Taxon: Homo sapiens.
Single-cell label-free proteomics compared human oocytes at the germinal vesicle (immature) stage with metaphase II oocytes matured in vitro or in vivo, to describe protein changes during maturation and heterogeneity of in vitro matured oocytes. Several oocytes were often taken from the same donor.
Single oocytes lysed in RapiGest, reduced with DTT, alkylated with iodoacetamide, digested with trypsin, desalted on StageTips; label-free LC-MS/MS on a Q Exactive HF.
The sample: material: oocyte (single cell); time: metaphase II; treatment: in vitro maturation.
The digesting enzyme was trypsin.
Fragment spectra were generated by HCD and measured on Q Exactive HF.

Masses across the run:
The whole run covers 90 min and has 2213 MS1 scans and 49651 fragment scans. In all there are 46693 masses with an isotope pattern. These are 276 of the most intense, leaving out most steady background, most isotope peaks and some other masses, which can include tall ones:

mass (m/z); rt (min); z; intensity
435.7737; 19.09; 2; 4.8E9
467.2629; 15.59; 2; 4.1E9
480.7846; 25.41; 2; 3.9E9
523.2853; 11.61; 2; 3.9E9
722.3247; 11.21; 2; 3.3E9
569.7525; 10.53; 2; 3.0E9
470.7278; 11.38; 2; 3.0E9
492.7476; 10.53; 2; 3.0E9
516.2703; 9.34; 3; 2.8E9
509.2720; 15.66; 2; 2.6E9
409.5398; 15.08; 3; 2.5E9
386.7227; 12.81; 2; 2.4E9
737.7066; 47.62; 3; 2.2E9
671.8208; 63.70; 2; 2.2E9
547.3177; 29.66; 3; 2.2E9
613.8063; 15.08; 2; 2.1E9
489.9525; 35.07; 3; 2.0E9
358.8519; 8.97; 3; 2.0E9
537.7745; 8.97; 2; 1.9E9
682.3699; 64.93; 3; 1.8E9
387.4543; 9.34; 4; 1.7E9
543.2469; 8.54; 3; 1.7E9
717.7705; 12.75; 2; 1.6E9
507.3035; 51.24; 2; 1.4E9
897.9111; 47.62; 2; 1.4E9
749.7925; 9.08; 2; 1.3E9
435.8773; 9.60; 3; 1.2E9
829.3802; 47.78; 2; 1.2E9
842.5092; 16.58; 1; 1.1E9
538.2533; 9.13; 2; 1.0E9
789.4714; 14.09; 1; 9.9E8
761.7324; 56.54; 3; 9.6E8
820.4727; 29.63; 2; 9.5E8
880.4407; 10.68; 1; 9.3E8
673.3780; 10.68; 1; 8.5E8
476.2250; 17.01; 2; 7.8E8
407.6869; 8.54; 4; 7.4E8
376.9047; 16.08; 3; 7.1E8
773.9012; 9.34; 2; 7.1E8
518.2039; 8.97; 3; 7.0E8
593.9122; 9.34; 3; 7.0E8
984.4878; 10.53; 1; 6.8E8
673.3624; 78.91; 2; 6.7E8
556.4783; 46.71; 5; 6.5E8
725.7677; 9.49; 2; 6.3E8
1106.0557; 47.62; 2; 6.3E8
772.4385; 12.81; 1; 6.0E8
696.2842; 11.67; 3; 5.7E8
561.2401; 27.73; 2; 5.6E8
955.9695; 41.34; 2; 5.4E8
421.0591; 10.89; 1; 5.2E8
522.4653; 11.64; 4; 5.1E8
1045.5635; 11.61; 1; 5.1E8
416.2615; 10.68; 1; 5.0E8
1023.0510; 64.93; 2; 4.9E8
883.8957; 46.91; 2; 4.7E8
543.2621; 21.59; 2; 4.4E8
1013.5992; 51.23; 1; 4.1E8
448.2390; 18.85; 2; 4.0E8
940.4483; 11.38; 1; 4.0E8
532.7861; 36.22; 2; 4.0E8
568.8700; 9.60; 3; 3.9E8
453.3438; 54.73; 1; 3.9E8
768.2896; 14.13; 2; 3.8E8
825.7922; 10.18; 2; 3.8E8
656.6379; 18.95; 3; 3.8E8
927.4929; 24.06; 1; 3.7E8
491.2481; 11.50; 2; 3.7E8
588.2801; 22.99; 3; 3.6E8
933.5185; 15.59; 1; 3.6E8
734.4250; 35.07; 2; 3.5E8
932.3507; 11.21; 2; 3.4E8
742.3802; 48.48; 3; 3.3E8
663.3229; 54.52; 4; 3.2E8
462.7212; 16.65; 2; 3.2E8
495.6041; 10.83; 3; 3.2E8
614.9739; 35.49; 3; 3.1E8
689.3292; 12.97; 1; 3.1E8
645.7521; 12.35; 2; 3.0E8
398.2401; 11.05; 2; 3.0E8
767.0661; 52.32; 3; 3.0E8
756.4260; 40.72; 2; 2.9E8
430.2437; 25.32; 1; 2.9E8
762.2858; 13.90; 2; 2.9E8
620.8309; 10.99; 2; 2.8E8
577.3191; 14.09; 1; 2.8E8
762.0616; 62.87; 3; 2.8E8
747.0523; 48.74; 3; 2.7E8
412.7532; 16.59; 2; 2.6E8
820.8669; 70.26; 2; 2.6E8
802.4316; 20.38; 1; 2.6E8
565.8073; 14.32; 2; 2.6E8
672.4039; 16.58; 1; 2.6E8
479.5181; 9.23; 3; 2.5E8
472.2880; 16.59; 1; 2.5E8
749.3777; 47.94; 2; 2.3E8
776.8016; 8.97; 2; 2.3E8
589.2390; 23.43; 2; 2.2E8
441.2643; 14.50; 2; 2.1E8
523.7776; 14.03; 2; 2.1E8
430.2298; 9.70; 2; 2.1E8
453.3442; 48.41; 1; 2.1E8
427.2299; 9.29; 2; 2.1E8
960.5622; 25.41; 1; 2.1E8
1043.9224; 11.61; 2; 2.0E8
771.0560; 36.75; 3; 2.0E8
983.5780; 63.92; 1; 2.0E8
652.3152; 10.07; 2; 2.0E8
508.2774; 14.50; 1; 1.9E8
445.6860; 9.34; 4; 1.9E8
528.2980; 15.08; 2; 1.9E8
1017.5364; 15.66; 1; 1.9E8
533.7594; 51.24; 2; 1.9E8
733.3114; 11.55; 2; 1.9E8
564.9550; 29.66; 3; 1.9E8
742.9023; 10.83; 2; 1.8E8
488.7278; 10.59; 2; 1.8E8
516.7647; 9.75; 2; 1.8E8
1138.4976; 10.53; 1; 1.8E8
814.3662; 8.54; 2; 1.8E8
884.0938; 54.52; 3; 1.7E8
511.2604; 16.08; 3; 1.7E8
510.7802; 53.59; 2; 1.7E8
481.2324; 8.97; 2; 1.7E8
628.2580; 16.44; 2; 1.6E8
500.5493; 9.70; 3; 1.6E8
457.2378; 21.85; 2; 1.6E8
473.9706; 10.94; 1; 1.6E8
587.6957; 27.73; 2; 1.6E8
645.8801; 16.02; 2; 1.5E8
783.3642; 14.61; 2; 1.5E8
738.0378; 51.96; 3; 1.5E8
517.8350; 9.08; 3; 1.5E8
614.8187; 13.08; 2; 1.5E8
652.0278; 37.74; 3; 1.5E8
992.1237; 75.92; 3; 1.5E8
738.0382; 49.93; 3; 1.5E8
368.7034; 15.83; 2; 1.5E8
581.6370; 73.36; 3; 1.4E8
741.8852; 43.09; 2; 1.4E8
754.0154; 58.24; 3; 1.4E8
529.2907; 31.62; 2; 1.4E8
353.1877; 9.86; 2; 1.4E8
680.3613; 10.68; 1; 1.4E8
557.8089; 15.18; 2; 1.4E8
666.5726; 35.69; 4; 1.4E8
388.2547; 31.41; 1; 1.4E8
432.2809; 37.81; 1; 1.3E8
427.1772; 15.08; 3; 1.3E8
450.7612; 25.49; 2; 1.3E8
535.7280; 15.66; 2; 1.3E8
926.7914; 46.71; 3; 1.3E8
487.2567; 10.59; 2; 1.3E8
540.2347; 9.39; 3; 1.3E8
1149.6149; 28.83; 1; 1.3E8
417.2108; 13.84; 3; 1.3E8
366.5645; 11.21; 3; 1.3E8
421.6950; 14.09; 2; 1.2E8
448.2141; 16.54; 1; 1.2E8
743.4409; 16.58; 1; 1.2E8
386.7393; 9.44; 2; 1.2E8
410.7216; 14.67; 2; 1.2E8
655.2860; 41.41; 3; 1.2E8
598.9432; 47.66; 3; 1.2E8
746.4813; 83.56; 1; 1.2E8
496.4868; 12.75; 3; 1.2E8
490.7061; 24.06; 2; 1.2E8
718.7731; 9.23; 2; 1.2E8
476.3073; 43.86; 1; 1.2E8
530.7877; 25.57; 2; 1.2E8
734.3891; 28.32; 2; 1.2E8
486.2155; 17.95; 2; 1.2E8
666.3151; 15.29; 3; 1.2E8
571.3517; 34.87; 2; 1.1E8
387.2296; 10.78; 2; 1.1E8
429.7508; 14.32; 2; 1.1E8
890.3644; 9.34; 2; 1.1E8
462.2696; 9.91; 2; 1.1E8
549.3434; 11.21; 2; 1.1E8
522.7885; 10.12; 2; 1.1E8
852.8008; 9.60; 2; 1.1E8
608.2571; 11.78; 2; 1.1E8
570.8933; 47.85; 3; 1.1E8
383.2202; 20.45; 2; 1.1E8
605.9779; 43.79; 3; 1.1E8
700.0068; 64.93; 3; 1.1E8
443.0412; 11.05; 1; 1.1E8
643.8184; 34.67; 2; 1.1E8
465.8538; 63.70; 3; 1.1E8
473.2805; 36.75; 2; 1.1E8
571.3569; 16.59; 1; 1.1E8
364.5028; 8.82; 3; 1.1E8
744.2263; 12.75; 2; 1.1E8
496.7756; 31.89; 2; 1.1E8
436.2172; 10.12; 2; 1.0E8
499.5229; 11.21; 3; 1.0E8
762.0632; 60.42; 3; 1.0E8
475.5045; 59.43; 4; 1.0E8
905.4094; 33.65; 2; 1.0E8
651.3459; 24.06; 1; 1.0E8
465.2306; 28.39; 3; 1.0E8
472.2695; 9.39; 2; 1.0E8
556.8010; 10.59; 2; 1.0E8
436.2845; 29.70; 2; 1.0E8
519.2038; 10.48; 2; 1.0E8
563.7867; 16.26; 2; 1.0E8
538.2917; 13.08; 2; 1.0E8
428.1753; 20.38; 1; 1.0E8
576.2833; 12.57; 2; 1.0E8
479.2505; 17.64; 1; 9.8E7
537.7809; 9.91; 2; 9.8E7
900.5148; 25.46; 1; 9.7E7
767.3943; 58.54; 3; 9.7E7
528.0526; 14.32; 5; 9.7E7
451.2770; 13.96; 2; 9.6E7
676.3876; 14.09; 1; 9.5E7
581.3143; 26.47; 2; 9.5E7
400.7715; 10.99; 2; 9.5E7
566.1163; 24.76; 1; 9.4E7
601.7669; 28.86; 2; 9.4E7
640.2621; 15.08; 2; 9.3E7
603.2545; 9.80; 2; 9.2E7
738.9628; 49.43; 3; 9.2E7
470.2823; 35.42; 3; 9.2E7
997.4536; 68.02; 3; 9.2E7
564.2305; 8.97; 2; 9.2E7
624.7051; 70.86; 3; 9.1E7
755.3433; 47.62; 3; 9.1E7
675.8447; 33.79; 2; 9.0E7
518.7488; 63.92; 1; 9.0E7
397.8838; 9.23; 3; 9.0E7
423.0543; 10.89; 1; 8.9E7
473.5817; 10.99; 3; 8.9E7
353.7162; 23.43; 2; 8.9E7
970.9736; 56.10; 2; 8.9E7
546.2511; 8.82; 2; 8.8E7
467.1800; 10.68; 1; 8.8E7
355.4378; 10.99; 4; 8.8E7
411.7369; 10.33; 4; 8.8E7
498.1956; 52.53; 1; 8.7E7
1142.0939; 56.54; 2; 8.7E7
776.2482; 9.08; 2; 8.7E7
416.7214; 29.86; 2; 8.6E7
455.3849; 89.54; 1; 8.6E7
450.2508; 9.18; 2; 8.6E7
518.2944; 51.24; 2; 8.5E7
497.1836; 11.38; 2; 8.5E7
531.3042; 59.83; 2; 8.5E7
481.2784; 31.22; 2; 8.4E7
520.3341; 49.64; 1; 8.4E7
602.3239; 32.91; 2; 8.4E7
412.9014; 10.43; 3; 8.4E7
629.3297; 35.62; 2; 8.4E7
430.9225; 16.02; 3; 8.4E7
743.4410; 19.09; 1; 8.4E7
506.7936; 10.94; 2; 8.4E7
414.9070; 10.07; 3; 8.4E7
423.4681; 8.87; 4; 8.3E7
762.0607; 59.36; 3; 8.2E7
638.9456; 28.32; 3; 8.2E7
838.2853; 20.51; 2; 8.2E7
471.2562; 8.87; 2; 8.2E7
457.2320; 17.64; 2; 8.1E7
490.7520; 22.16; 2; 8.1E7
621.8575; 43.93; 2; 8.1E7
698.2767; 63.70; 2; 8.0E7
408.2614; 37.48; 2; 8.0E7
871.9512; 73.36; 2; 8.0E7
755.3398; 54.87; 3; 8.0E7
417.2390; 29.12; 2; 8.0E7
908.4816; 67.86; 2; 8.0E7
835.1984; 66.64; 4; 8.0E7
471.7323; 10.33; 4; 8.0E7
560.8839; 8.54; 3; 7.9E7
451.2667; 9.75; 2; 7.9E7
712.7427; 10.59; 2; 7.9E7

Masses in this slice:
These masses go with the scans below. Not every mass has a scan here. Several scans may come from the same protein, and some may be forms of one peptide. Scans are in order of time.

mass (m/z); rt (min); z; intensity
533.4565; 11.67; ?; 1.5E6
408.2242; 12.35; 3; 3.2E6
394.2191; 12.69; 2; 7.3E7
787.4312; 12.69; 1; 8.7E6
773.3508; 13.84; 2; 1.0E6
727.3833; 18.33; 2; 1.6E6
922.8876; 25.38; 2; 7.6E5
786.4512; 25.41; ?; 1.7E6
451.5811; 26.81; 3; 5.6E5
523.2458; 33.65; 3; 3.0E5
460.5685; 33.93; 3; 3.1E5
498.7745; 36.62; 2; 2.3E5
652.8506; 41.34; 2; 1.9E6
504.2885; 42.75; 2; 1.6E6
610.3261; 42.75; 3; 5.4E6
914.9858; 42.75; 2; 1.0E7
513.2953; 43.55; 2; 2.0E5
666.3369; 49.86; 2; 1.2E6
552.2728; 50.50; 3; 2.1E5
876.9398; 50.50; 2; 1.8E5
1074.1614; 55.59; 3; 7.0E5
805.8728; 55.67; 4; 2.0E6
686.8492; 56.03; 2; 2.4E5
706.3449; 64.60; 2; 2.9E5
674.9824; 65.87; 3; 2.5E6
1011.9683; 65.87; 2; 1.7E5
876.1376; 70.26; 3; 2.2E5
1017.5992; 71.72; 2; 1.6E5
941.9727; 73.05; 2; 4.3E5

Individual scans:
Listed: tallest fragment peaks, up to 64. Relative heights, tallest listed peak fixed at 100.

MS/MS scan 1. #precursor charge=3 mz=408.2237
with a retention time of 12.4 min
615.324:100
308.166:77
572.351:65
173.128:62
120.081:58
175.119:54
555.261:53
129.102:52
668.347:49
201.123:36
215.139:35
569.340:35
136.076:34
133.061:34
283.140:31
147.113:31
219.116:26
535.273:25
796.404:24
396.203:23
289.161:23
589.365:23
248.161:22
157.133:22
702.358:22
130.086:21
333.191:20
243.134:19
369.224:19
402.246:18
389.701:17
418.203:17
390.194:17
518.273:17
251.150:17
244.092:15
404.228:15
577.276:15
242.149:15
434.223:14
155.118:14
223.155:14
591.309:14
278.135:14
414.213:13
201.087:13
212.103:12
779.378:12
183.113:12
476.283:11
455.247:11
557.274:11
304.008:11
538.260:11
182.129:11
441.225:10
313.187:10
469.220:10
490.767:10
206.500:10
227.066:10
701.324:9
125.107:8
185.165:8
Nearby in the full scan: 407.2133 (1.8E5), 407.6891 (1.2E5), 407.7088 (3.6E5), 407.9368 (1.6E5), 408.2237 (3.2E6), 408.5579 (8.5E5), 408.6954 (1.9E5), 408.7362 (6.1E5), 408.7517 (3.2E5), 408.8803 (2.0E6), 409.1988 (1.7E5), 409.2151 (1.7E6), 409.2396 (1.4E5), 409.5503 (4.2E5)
Leading candidate: IEALQLHENR (99%)
Annotated peaks:
175.12	y1
215.14	a2
243.13	b2
278.14	y4 2+
289.16	y2
313.19	internal ALQ
389.70	y6-H2O 2+
390.19	y6-NH3 2+
418.20	y3
455.25	y7 2+
490.77	y8 2+
555.26	y4
668.35	y5
779.38	y6-NH3
796.40	y6

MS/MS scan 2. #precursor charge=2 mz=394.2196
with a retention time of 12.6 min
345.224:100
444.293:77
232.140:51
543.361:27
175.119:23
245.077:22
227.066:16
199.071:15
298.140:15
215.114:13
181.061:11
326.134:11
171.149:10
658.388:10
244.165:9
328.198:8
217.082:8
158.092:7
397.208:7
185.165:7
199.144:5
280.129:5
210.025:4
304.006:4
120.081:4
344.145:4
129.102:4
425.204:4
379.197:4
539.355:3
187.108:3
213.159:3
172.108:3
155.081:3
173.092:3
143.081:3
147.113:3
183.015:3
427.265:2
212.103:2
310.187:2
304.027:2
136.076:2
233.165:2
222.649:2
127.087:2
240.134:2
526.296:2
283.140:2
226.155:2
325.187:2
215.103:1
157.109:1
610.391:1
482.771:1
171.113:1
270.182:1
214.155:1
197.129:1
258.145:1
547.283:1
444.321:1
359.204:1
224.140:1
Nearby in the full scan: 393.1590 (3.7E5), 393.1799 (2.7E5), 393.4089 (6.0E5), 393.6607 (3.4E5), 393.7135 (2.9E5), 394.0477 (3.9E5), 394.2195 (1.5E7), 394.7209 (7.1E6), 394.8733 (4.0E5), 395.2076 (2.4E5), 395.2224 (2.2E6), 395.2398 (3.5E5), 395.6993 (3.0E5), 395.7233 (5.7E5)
Leading candidate: EDVVLGR (99%)
Annotated peaks:
157.11	y1-H2O
158.09	y1-NH3
171.11	internal LG
171.15	internal VV-CO
175.12	y1
185.17	internal VL-CO
187.11	internal DV-CO
199.14	internal VV
213.16	internal VL
215.10	internal DV
215.11	y2-NH3
217.08	a2
222.65	y4 2+
227.07	b2-H2O
232.14	y2
245.08	b2
270.18	internal VLG
326.13	b3-H2O
328.20	y3-NH3
344.15	b3
345.22	y3
425.20	b4-H2O
427.27	y4-NH3
444.29	y4
543.36	y5
658.39	y6

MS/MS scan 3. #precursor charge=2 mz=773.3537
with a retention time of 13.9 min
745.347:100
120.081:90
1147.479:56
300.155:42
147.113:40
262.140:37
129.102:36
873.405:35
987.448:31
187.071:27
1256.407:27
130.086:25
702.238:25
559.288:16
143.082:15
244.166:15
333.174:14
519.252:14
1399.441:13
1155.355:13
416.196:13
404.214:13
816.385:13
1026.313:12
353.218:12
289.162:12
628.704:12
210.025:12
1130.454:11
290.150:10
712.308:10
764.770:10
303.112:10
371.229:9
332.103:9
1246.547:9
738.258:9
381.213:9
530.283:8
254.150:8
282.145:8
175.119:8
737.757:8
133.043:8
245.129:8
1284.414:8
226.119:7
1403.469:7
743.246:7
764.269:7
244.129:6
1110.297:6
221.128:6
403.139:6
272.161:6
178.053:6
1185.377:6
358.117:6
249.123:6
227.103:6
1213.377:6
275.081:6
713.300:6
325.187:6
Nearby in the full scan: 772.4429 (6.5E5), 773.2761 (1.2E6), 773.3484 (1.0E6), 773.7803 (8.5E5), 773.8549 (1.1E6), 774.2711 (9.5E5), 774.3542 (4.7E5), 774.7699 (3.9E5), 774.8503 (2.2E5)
Leading candidate: EGLVC(+57.02)NGAPETENR (99%)
Annotated peaks:
133.04	Imm-C(cam)
175.12	y1
187.07	b2
226.12	internal GAP
272.16	a3
282.15	b3-H2O
289.16	y2
300.16	b3
332.10	internal C(+57.02)NG
381.21	b4-H2O
403.14	internal C(+57.02)NGA
519.25	y4
712.31	b7-H2O
745.35	y6
816.39	y7
873.41	y8
987.45	y9
1130.45	y10-NH3
1147.48	y10
1246.55	y11

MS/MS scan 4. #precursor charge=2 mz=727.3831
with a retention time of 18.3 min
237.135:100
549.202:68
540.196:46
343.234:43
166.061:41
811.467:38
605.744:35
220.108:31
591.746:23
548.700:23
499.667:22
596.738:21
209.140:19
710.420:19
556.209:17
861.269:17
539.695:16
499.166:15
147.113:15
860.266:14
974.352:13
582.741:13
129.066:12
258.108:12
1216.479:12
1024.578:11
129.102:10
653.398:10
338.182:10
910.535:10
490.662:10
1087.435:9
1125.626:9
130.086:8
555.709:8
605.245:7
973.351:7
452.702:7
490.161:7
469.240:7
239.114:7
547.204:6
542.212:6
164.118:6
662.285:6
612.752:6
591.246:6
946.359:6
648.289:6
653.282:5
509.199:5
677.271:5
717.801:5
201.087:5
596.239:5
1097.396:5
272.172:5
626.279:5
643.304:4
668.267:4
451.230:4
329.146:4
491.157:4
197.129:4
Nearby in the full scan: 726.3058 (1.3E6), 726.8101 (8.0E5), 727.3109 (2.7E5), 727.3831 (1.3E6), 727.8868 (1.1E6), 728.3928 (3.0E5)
Leading candidate: GAEATNVTGPGGVPVK (90%)
Annotated peaks:
129.07	b2
129.10	y1-H2O
130.09	y1-NH3
147.11	y1
258.11	b3
329.15	b4
343.23	y3
626.28	b7-NH3
643.30	b7
653.40	y7
710.42	y8
811.47	y9
910.54	y10
1024.58	y11
1125.63	y12

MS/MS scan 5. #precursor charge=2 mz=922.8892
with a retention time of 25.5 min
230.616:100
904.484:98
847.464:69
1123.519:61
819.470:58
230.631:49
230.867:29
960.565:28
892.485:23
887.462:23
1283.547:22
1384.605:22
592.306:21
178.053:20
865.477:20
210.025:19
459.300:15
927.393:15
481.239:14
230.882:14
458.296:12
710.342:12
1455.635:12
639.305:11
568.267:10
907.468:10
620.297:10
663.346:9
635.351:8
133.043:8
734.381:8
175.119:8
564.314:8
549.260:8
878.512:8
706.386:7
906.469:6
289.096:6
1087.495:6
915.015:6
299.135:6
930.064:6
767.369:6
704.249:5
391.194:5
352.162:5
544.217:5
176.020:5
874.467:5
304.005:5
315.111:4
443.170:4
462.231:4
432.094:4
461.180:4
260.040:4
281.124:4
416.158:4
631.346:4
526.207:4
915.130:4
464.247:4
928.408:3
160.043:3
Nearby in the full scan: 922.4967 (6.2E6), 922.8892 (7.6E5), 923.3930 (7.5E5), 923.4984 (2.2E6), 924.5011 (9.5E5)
Leading candidate: AGC(+57.02)TATC(+57.02)PVC(+57.02)FASASER (99%)
Annotated peaks:
133.04	Imm-C(cam)
175.12	y1
289.10	b3
391.19	y3
443.17	b5-H2O
461.18	b5
462.23	y4
544.22	b6-H2O
549.26	y5
620.30	y6
704.25	b7-H2O
767.37	y7
927.39	y8
1123.52	y10
1283.55	y11
1384.61	y12
1455.64	y13

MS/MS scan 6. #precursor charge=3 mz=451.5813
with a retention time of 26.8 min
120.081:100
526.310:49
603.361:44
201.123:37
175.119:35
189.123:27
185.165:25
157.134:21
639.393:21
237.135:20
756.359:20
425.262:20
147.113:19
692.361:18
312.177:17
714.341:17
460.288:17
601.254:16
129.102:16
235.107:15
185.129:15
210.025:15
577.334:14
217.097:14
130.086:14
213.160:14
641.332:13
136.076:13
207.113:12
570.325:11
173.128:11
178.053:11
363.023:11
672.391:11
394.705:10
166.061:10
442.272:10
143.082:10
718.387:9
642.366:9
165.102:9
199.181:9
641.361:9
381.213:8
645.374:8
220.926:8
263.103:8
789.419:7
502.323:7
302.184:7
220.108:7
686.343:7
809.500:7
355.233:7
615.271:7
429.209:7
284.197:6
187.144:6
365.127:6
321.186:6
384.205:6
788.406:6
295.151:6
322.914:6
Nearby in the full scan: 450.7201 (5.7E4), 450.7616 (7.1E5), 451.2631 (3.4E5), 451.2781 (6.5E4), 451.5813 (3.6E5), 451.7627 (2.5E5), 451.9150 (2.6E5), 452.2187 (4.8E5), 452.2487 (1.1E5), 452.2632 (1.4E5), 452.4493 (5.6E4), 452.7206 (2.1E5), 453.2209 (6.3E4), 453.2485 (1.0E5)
Leading candidate: VHFC(+57.02)GLLTLHR (99%)
Annotated peaks:
120.08	Imm-F
175.12	y1
237.14	b2
284.20	internal GLL
295.15	y2-NH3
312.18	y2
365.13	internal FC(+57.02)G
384.21	b3
425.26	y3
526.31	y4
601.25	b5
639.39	y5
686.34	a6
714.34	b6
809.50	y7

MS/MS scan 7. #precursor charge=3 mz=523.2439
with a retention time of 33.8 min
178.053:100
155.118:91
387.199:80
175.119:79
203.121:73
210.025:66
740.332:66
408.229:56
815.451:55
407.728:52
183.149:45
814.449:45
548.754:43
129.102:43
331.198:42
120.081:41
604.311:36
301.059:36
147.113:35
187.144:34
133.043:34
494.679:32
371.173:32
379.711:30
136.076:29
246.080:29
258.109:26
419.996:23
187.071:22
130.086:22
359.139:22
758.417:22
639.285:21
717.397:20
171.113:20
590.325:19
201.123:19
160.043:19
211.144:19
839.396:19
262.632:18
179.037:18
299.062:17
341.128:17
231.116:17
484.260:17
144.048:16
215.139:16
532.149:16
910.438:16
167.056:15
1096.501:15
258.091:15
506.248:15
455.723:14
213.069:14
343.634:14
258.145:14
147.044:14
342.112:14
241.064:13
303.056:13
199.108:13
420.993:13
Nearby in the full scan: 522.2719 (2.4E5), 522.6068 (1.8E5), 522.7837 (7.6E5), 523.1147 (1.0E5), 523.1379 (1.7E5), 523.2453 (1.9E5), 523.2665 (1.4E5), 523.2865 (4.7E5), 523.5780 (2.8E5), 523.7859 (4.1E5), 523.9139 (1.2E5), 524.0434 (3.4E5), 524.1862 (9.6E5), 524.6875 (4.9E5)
Leading candidate: C(+57.02)PTLGEAVTDHPDR (99%)
Annotated peaks:
133.04	a1
175.12	y1
258.09	b2
258.11	internal GEA
262.63	y4 2+
341.13	b3-H2O
359.14	b3
387.20	y3
455.72	y8 2+
506.25	y4-H2O
548.75	y10 2+
639.29	y5
740.33	y6
839.40	y7
910.44	y8
1096.50	y10

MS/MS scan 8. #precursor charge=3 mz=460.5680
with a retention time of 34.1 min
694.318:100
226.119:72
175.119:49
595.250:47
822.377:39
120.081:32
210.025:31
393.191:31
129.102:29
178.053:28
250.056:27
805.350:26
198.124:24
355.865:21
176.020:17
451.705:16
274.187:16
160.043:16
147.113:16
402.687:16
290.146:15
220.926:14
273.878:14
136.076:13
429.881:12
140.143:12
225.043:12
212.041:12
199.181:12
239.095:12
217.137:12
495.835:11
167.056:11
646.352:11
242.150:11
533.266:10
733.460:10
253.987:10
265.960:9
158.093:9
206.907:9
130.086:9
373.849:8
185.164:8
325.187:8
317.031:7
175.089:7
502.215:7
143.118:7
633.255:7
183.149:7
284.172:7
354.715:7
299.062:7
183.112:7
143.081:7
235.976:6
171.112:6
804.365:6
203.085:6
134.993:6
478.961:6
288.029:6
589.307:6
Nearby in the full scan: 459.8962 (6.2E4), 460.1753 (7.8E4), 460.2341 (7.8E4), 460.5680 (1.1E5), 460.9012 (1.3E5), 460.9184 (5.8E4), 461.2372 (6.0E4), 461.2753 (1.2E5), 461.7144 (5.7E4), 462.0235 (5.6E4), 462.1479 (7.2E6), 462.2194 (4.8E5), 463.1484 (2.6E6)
Leading candidate: MAVMAMVIKDDR (90%)
Annotated peaks:
158.09	y1-NH3
175.09	a2
175.12	y1
203.09	b2
290.15	y2
533.27	y4
589.31	y10 2+
646.35	y5

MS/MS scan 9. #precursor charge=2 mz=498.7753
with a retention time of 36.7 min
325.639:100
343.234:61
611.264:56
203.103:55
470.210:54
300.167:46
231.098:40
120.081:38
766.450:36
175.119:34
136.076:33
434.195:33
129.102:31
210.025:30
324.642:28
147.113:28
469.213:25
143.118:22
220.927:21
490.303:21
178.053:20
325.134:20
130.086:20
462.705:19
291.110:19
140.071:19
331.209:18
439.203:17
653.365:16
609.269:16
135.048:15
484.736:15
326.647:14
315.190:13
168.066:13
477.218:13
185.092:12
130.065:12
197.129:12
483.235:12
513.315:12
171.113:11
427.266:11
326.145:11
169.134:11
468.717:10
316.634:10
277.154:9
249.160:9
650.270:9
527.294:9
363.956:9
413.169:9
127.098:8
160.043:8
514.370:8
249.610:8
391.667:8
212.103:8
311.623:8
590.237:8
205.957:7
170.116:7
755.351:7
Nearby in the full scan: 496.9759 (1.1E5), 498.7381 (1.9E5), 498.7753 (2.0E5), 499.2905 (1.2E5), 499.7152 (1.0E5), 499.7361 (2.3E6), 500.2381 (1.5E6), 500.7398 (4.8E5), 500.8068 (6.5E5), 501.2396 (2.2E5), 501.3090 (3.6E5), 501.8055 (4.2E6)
Leading candidate: TELYFPVK (99%)
Annotated peaks:
120.08	Imm-F
129.10	y1-H2O
130.09	y1-NH3
136.08	Imm-Y
147.11	y1
203.10	a2
231.10	b2
343.23	y3
490.30	y4
653.37	y5
766.45	y6

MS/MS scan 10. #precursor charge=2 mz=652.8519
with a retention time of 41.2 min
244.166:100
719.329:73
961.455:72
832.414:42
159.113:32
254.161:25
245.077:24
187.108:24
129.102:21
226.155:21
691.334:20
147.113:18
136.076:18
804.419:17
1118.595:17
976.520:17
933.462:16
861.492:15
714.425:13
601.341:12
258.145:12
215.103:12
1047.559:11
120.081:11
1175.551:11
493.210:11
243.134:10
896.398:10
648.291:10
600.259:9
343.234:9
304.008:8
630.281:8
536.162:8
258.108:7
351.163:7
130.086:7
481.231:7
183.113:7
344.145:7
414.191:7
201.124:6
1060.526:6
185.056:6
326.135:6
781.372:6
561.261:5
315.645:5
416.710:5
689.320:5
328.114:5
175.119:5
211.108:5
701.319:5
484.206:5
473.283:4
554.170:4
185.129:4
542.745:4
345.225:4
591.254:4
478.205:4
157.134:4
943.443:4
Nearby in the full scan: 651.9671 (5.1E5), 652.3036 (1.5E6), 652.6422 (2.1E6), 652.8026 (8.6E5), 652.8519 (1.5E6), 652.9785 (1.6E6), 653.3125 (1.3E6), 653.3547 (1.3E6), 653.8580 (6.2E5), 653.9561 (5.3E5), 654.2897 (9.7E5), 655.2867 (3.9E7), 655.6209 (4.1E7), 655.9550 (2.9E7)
Leading candidate: SVAADFIQQGIR (99%)
Annotated peaks:
120.08	Imm-F
159.11	a2
175.12	y1
187.11	b2
258.11	internal AAD
258.15	b3
345.23	y3
473.28	y4
601.34	y5
714.43	y6
804.42	a8
832.41	b8
861.49	y7
943.44	b9-NH3
976.52	y8
1047.56	y9
1118.60	y10

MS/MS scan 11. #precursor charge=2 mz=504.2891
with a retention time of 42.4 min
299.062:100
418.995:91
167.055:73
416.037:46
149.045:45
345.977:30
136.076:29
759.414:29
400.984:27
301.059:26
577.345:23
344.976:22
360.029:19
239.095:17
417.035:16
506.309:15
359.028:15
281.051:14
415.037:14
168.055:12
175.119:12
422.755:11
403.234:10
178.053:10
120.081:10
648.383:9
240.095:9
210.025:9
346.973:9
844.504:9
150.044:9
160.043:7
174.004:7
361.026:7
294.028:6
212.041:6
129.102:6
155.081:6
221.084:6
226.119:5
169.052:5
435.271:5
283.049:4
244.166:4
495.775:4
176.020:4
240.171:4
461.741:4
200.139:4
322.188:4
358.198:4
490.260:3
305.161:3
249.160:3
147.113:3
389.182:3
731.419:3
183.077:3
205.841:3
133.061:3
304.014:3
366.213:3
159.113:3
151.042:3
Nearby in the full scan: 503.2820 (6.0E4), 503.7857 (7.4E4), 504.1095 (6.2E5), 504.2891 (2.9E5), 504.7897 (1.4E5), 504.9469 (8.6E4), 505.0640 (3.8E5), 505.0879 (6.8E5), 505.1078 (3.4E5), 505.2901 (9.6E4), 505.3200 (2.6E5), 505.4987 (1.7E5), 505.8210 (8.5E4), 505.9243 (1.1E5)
Leading candidate: YLT(-18.01)AAAIFR (75%)
Annotated peaks:
120.08	Imm-F
136.08	Imm-Y
175.12	y1
249.16	a2
305.16	y2-NH3
322.19	y2
366.21	y7 2+
422.76	y8 2+
435.27	y3
495.78	parent-NH3 2+
506.31	y4
577.35	y5
648.38	y6
731.42	y7
844.50	y8

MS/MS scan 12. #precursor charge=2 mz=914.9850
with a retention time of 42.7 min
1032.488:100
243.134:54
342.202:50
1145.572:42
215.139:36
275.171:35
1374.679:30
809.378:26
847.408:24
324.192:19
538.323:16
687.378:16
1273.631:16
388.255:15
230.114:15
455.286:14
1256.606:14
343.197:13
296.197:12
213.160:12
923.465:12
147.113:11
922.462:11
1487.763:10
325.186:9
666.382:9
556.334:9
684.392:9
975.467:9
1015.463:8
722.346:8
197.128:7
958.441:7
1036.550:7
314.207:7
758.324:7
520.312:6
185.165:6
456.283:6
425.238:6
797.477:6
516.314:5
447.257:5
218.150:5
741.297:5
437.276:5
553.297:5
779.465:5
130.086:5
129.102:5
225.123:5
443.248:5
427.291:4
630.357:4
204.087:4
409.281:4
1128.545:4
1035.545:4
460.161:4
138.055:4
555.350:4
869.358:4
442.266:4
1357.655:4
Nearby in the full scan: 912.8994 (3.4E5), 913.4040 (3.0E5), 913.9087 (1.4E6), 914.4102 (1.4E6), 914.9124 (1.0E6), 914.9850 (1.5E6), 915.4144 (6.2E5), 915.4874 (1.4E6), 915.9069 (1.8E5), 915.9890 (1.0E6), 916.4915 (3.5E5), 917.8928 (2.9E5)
Leading candidate: EIVLTQIGQC(+57.02)GNQIGAK (99%)
Annotated peaks:
129.10	y1-H2O
130.09	y1-NH3
147.11	y1
185.17	internal IV-CO
213.16	internal IV
215.14	a2
218.15	y2
225.12	b2-H2O
230.11	internal TQ
243.13	b2
275.17	y3
314.21	a3
324.19	b3-H2O
325.19	internal LTQ-H2O
342.20	b3
343.20	internal LTQ
388.26	y4
427.29	a4
437.28	b4-H2O
442.27	internal VLTQ
455.29	b4
456.28	internal LTQI
460.16	internal QC(+57.02)GN
516.31	y5
538.32	b5-H2O
556.33	b5
630.36	y6
666.38	b6-H2O
684.39	b6
687.38	y7
779.47	b7-H2O
797.48	b7
847.41	y8
958.44	y9-NH3
975.47	y9
1015.46	y10-NH3
1032.49	y10
1128.55	y11-NH3
1145.57	y11
1256.61	y12-NH3
1273.63	y12
1357.66	y13-NH3
1374.68	y13
1487.76	y14

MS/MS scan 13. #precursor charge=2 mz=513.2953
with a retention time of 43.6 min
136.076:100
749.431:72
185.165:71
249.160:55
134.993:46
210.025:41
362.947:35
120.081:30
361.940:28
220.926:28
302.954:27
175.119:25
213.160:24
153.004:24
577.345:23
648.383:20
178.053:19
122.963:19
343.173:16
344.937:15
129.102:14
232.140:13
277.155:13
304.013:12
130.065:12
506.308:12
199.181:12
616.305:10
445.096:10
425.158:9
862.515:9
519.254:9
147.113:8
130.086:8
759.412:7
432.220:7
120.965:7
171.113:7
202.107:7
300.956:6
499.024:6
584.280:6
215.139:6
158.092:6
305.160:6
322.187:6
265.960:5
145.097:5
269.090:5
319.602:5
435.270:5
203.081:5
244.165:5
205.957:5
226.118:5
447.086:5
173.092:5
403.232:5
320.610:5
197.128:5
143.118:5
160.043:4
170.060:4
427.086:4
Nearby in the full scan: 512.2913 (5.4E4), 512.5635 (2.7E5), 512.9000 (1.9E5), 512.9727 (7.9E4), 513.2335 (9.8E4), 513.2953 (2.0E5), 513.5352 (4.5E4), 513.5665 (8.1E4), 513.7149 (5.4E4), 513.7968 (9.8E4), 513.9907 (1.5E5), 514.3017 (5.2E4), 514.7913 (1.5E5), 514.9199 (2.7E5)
Leading candidate: YLTAAAIFR (99%)
Annotated peaks:
120.08	Imm-F
136.08	Imm-Y
158.09	y1-NH3
175.12	y1
249.16	a2
277.16	b2
305.16	y2-NH3
322.19	y2
403.23	internal AAIF
435.27	y3
506.31	y4
577.35	y5
648.38	y6
749.43	y7
862.52	y8

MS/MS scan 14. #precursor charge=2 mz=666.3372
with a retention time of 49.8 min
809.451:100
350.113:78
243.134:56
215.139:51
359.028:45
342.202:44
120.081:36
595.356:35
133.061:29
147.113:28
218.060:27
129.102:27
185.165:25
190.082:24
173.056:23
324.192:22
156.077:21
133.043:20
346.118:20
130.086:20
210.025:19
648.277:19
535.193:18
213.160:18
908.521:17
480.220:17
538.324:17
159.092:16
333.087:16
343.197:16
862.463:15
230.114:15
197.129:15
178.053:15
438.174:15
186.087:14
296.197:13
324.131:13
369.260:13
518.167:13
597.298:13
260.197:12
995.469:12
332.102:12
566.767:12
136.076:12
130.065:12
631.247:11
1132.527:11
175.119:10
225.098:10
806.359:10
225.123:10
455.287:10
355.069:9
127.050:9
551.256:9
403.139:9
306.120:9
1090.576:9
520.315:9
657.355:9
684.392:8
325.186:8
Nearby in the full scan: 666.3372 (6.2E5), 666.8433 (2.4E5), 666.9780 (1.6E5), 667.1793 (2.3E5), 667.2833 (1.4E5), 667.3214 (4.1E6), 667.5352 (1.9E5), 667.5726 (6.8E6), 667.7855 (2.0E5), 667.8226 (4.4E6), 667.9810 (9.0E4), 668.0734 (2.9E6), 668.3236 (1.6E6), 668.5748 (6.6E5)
Relative to scan 12, this peptide measures about 497.30 Da lighter. The peaks in common include that scan's b2, b3, b4 and b6. Moved by the same mass: scan 12's y6 to 133.06 (y1 here), y7 to 190.08 (y2 here), y8 to 350.11 (y3 here), y10 to 535.19 (y5 here), y11 to 648.28 (y6 here).
Leading candidate: EIVLTQIGQC(+57.02)GN (99%)
Annotated peaks:
133.04	Imm-C(cam)
133.06	y1
173.06	y2-NH3
190.08	y2
215.14	a2
225.12	b2-H2O
243.13	b2
324.19	b3-H2O
325.19	internal LTQ-H2O
332.10	y3-H2O
333.09	y3-NH3
342.20	b3
343.20	internal LTQ
346.12	internal GQC(+57.02)
350.11	y3
403.14	internal GQC(+57.02)G
455.29	b4
518.17	y5-NH3
535.19	y5
538.32	b5-H2O
631.25	y6-NH3
648.28	y6
684.39	b6

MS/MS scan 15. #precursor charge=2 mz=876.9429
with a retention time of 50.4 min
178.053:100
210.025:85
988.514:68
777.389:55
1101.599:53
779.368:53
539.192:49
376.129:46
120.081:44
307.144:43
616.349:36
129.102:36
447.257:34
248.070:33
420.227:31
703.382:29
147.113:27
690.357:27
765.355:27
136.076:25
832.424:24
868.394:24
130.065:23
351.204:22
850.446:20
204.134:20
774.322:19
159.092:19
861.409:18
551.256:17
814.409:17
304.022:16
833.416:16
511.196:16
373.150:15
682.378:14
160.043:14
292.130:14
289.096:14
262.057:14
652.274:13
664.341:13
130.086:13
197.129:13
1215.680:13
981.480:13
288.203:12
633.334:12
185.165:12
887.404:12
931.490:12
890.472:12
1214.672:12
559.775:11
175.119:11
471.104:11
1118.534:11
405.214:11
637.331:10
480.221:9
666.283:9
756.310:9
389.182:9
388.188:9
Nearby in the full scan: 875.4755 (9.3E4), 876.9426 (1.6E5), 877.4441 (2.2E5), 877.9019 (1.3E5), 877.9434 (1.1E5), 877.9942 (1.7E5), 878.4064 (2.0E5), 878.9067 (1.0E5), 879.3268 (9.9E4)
Leading candidate: SC(+57.02)QYILGVESPVIC(+57.02)K (99%)
Annotated peaks:
129.10	y1-H2O
130.09	y1-NH3
136.08	Imm-Y
147.11	y1
248.07	b2
307.14	y2
376.13	b3
405.21	internal QYI
420.23	y3
511.20	a4
539.19	b4
616.35	y5
652.27	b5
703.38	y6
765.36	b6
814.41	y7-H2O
832.42	y7
833.42	y14 2+
931.49	y8
988.51	y9
1101.60	y10
1214.67	y11
1215.68	y11 M+1

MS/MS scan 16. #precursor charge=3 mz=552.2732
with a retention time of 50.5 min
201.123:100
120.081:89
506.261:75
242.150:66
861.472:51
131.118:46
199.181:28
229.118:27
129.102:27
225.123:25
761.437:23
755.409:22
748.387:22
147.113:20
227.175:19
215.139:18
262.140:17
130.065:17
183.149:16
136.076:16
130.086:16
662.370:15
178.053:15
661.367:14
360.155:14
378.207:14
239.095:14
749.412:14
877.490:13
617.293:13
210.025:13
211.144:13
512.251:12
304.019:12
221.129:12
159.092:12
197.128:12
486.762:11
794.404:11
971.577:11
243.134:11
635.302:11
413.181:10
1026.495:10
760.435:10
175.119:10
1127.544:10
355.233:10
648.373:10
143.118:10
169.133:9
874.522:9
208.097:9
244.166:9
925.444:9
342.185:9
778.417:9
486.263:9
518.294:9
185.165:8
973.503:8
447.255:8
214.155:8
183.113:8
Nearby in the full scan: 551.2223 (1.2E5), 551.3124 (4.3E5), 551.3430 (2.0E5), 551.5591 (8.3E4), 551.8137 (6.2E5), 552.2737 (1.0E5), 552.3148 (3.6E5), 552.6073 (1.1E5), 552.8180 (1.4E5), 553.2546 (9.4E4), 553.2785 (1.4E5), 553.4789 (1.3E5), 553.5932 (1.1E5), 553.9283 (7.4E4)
Leading candidate: DIDLATTMFEAGKDK (99%)
Annotated peaks:
120.08	Imm-F
129.10	y1-H2O
130.09	y1-NH3
147.11	y1
201.12	a2
229.12	b2
262.14	y2
447.26	y4
518.29	y5
794.40	y7
925.44	y8
1026.50	y9
1127.54	y10

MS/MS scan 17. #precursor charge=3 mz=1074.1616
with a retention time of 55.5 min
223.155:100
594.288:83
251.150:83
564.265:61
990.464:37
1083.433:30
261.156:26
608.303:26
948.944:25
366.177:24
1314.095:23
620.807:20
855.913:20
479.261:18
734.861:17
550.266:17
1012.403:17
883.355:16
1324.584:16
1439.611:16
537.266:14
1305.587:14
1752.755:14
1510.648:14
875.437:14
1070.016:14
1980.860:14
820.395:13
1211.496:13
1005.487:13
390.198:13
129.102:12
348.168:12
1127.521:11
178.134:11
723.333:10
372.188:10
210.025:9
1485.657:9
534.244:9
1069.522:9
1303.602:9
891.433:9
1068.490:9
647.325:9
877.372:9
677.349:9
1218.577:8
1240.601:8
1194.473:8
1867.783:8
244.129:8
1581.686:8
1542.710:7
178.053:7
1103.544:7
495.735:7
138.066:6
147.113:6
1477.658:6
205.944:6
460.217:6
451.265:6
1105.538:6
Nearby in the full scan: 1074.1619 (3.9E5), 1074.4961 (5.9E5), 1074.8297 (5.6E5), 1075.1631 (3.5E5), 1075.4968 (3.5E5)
Leading candidate: HIDIDPNNAHILDGNAADLQAEC(+57.02)DAFENK (99%)
Annotated peaks:
129.10	y1-H2O
147.11	y1
223.16	a2
244.13	y2-NH3
251.15	b2
261.16	y2
348.17	b3-H2O
366.18	b3
372.19	y3-H2O
390.20	y3
451.27	a4
460.22	b8 2+
479.26	b4
495.74	b9 2+
534.24	internal PNNAH
537.27	y4
564.27	b10 2+
594.29	b5
608.30	y5
620.81	b11 2+
647.33	internal PNNAHI
677.35	b12 2+
723.33	y6
734.86	b13 2+
820.40	b15 2+
855.91	b16 2+
883.36	y7
891.43	b17 2+
948.94	b18 2+
990.46	b9
1005.49	b19 2+
1012.40	y8
1068.49	parent-NH3 3+
1069.52	b20 2+
1070.02	b20 2+ M+1
1083.43	y9
1127.52	b10
1194.47	y10-NH3
1211.50	y10
1240.60	b11
1305.59	y24-NH3 2+
1314.10	y24 2+
1324.58	y11
1439.61	y12
1485.66	y27 2+
1510.65	y13
1581.69	y14
1752.76	y16
1867.78	y17
1980.86	y18

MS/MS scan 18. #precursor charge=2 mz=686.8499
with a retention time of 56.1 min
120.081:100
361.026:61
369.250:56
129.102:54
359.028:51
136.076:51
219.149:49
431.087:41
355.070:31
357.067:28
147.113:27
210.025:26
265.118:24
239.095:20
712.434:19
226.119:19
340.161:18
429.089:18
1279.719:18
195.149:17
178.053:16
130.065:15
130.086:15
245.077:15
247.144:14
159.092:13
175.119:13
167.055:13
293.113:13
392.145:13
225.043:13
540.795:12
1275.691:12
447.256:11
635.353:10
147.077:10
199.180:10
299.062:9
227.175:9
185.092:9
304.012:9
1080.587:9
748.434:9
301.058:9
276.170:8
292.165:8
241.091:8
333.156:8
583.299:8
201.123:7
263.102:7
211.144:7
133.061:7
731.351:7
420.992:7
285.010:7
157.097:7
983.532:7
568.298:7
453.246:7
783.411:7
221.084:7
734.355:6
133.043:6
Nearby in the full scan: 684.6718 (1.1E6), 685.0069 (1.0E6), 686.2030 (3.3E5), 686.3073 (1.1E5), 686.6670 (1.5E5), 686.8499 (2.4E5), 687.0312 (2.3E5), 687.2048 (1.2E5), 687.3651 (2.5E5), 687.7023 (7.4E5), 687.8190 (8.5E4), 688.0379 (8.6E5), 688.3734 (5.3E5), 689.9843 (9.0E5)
Leading candidate: YEPSITVHLWQ (80%)
Annotated peaks:
136.08	Imm-Y
147.08	y1
159.09	Imm-W
265.12	a2
293.11	b2
333.16	y2
540.80	y9 2+
583.30	y4
783.41	y6
983.53	y8
1080.59	y9

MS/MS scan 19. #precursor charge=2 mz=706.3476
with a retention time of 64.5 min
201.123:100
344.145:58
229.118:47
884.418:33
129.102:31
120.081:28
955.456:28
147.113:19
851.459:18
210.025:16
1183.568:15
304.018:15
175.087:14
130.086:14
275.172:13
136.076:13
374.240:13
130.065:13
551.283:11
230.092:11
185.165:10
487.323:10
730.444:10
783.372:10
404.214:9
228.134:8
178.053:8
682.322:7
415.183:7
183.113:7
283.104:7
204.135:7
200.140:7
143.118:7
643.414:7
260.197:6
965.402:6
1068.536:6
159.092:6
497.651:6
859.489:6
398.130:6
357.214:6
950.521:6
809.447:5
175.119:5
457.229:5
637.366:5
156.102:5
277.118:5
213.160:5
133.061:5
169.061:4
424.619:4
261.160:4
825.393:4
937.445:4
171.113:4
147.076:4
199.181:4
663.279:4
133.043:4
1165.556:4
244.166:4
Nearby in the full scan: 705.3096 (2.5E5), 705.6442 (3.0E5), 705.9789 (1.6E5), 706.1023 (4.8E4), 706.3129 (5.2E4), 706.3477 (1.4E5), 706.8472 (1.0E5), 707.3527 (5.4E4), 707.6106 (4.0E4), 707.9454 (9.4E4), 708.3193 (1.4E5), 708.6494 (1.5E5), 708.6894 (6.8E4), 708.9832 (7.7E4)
Against scan 16, this peptide measures about 243.12 Da lighter. Recurring here: that scan's b2 and y1. Shifted by that mass: that scan's y4 to 204.14 (y2 here), y5 to 275.17 (y3 here), y7 to 551.28 (y5 here), y8 to 682.32 (y6 here), y9 to 783.37 (y7 here).
Leading candidate: DIDLATTMFEAGK (90%)
Annotated peaks:
120.08	Imm-F
129.10	y1-H2O
130.09	y1-NH3
147.11	y1
201.12	a2
204.14	y2
229.12	b2
275.17	y3
277.12	internal FE
344.15	b3
404.21	y4
457.23	b4
551.28	y5
682.32	y6
783.37	y7
884.42	y8
937.45	y9-H2O
955.46	y9
1068.54	y10
1165.56	y11-H2O
1183.57	y11

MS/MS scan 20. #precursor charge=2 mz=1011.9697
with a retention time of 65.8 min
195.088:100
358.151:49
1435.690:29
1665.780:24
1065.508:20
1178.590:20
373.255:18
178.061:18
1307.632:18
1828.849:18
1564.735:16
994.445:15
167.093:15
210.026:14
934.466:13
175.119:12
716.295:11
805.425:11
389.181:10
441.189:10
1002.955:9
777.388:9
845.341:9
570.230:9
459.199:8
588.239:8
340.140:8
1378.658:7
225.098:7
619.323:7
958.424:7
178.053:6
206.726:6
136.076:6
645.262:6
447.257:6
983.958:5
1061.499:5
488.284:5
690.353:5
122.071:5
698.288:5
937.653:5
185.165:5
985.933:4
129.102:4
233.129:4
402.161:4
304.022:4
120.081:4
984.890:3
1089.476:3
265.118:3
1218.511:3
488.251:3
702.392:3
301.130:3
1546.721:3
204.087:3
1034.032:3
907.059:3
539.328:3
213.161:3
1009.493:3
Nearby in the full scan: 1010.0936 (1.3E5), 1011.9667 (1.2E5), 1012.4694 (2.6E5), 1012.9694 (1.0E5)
Leading candidate: GHYTEGAELMESVMDVVR (99%)
Annotated peaks:
136.08	Imm-Y
167.09	a2
175.12	y1
195.09	b2
265.12	internal YT
301.13	internal HY
340.14	b3-H2O
358.15	b3
373.26	y3
441.19	b4-H2O
459.20	b4
488.28	y4
570.23	b5-H2O
588.24	b5
619.32	y5
645.26	b6
698.29	b7-H2O
716.30	b7
805.43	y7
845.34	b8
934.47	y8
958.42	b9
1002.96	parent-H2O 2+
1065.51	y9
1089.48	b10
1178.59	y10
1218.51	b11
1307.63	y11
1378.66	y12
1435.69	y13
1546.72	y14-H2O
1564.74	y14
1665.78	y15
1828.85	y16

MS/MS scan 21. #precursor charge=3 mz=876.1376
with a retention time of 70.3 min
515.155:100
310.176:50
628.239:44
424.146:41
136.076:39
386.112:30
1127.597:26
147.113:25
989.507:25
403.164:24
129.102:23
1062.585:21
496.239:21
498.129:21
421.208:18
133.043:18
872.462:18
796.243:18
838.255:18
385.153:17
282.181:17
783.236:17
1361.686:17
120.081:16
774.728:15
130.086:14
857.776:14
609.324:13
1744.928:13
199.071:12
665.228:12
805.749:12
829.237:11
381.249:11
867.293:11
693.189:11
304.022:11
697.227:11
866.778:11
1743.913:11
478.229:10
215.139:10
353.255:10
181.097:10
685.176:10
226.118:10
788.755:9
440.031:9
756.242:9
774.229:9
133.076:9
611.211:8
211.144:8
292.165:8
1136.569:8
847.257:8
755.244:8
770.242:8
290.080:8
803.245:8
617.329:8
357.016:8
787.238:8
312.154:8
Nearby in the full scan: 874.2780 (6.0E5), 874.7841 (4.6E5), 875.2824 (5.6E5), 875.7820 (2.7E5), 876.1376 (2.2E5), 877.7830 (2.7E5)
Leading candidate: ELC(+57.02)VPLAVPYLDKPPTPLHFYR at M+1 (60%)
Annotated peaks:
120.08	Imm-F
133.04	Imm-C(cam)
136.08	Imm-Y
215.14	a2
385.15	b3-H2O
403.16	b3
872.46	y14 2+
1062.59	y18 2+
1127.60	y9
1743.91	y14
1744.93	y14 M+1

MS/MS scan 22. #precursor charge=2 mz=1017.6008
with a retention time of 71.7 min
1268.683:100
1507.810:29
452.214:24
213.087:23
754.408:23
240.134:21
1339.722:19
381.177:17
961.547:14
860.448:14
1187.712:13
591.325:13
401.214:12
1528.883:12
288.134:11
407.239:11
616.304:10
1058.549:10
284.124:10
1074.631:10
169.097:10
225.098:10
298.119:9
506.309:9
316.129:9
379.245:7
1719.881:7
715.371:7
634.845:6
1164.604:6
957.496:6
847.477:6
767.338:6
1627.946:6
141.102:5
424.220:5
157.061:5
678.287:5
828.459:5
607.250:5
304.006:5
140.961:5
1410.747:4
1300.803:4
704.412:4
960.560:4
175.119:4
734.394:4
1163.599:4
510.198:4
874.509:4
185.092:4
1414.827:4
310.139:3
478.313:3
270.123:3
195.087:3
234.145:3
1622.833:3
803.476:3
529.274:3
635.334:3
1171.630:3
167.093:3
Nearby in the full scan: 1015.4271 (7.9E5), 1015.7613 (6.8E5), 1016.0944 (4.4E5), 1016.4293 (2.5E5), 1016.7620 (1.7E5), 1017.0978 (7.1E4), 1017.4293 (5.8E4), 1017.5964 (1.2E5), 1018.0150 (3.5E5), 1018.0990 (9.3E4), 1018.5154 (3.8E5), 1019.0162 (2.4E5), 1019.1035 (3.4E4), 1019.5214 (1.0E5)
Leading candidate: VLGHVNNILISAVLPTAFR (99%)
Annotated peaks:
175.12	y1
379.25	a4
407.24	b4
478.31	a5
506.31	b5
591.33	y5
704.41	y6
734.39	b7
803.48	y7
847.48	b8
874.51	y8
960.56	b9
961.55	y9
1074.63	y10
1187.71	y11
1300.80	y12
1414.83	y13
1528.88	y14
1627.95	y15
Further peaks fit a co-eluting peptide: EWPDPAAPITEIVSQPER (2+), giving b2 316.13, y3 401.21, y4 529.27, y5 616.30, y6 715.37, b7 767.34, y7 828.46, y8 957.50, y9 1058.55, y10 1171.63, y11 1268.68, y12 1339.72, y13 1410.75, y14 1507.81, y15 1622.83, y16 1719.88

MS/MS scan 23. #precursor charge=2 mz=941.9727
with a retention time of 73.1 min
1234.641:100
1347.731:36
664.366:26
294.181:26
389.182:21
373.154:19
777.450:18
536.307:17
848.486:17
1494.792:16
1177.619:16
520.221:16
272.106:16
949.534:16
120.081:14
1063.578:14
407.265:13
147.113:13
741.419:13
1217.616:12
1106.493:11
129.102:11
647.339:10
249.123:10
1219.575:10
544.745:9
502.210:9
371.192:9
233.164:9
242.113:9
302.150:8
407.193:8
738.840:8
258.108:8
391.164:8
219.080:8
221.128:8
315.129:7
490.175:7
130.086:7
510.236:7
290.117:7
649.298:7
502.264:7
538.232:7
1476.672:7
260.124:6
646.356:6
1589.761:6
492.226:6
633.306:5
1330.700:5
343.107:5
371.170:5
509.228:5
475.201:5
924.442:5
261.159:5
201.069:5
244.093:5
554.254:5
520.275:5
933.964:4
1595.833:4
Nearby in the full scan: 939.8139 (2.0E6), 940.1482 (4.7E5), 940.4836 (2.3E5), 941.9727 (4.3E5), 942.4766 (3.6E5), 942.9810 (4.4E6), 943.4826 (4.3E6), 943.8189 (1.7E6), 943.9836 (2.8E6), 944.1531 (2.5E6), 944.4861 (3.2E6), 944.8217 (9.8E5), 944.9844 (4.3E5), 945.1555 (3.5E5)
Leading candidate: M(+15.99)S(-18.01)ATFIGNNTAIQELFK (60%); else M(+15.99)SAT(-18.01)FIGNNTAIQELFK (25%)
The site of the modification is ambiguous.
Annotated peaks (first sequence):
120.08	Imm-F
129.10	y1-H2O
130.09	y1-NH3
147.11	y1
221.13	internal TF-CO
233.16	internal FI-CO
242.11	internal S(-18.01)AT
249.12	internal TF
258.11	internal QE
261.16	internal FI
294.18	y2
371.19	internal IQE
389.18	internal S(-18.01)ATF
407.27	y3
536.31	y4
646.36	y5-H2O
647.34	y5-NH3
649.30	b6
664.37	y5
777.45	y6
848.49	y7
949.53	y8
1063.58	y9
1106.49	b11
1177.62	y10
1217.62	y11-NH3
1219.58	b12
1234.64	y11
1330.70	y12-NH3
1347.73	y12
1476.67	b14
1494.79	y13
1589.76	b15
1595.83	y14

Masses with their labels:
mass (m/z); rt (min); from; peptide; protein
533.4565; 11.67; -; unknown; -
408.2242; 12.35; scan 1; IEALQLHENR; KPNA7
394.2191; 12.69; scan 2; EDVVLGR; TCL1A
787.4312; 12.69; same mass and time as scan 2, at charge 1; EDVVLGR; TCL1A
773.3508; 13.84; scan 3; EGLVC(+57.02)NGAPETENR; MTMR3
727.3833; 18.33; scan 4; GAEATNVTGPGGVPVK; YBX2
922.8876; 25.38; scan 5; AGC(+57.02)TATC(+57.02)PVC(+57.02)FASASER; KDM1B
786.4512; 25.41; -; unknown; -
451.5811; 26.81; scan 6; VHFC(+57.02)GLLTLHR; VWA5A
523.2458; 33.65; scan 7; C(+57.02)PTLGEAVTDHPDR; TCL1A
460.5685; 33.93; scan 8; MAVMAMVIKDDR; HDDC2
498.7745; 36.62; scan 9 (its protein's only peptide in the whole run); TELYFPVK; H2BN1 (rests on one peptide)
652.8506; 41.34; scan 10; SVAADFIQQGIR; BDH2
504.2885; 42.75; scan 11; YLT(-18.01)AAAIFR (uncertain); TUBB8, if the peptide is right
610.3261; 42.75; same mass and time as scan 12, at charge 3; EIVLTQIGQC(+57.02)GNQIGAK; TUBB8
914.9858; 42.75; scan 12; EIVLTQIGQC(+57.02)GNQIGAK; TUBB8
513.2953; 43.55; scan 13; YLTAAAIFR; TUBB8
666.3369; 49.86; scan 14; EIVLTQIGQC(+57.02)GN; TUBB8
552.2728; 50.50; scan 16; DIDLATTMFEAGKDK; GIPC2
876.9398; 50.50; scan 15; SC(+57.02)QYILGVESPVIC(+57.02)K; ERLEC1
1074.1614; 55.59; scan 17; HIDIDPNNAHILDGNAADLQAEC(+57.02)DAFENK; GNPDA2
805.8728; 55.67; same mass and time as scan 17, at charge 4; HIDIDPNNAHILDGNAADLQAEC(+57.02)DAFENK; GNPDA2
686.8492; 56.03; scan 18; YEPSITVHLWQ (uncertain); TCL1B, if the peptide is right
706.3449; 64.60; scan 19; DIDLATTMFEAGK; GIPC2
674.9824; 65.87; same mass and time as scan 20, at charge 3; GHYTEGAELMESVMDVVR; TUBB8
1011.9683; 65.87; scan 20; GHYTEGAELMESVMDVVR; TUBB8
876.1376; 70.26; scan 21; ELC(+57.02)VPLAVPYLDKPPTPLHFYR at M+1 (uncertain); JMJD7 (or a close relative), if the peptide is right
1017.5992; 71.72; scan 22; VLGHVNNILISAVLPTAFR; GDAP1
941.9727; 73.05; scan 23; M(+15.99)S(-18.01)ATFIGNNTAIQELFK (site uncertain); TUBB8

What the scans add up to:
- Scans 2 and 7: 2 peptides of T-cell leukemia/lymphoma protein 1A (TCL1A, P56279). These scans cover residues 4-17 and 54-60 of its 114 residues.
- Scans 12, 13, 14, 20 and 23: 5 peptides of Tubulin beta-8 chain (TUBB8, Q3ZCM7). These scans cover residues 3-19, 104-121, 310-318 and 363-379 of its 444 residues. Scan 11 may belong here too.
- Scans 16 and 19: 2 peptides of PDZ domain-containing protein GIPC2 (GIPC2, Q8TF65). These scans cover residues 262-276 of its 315 residues.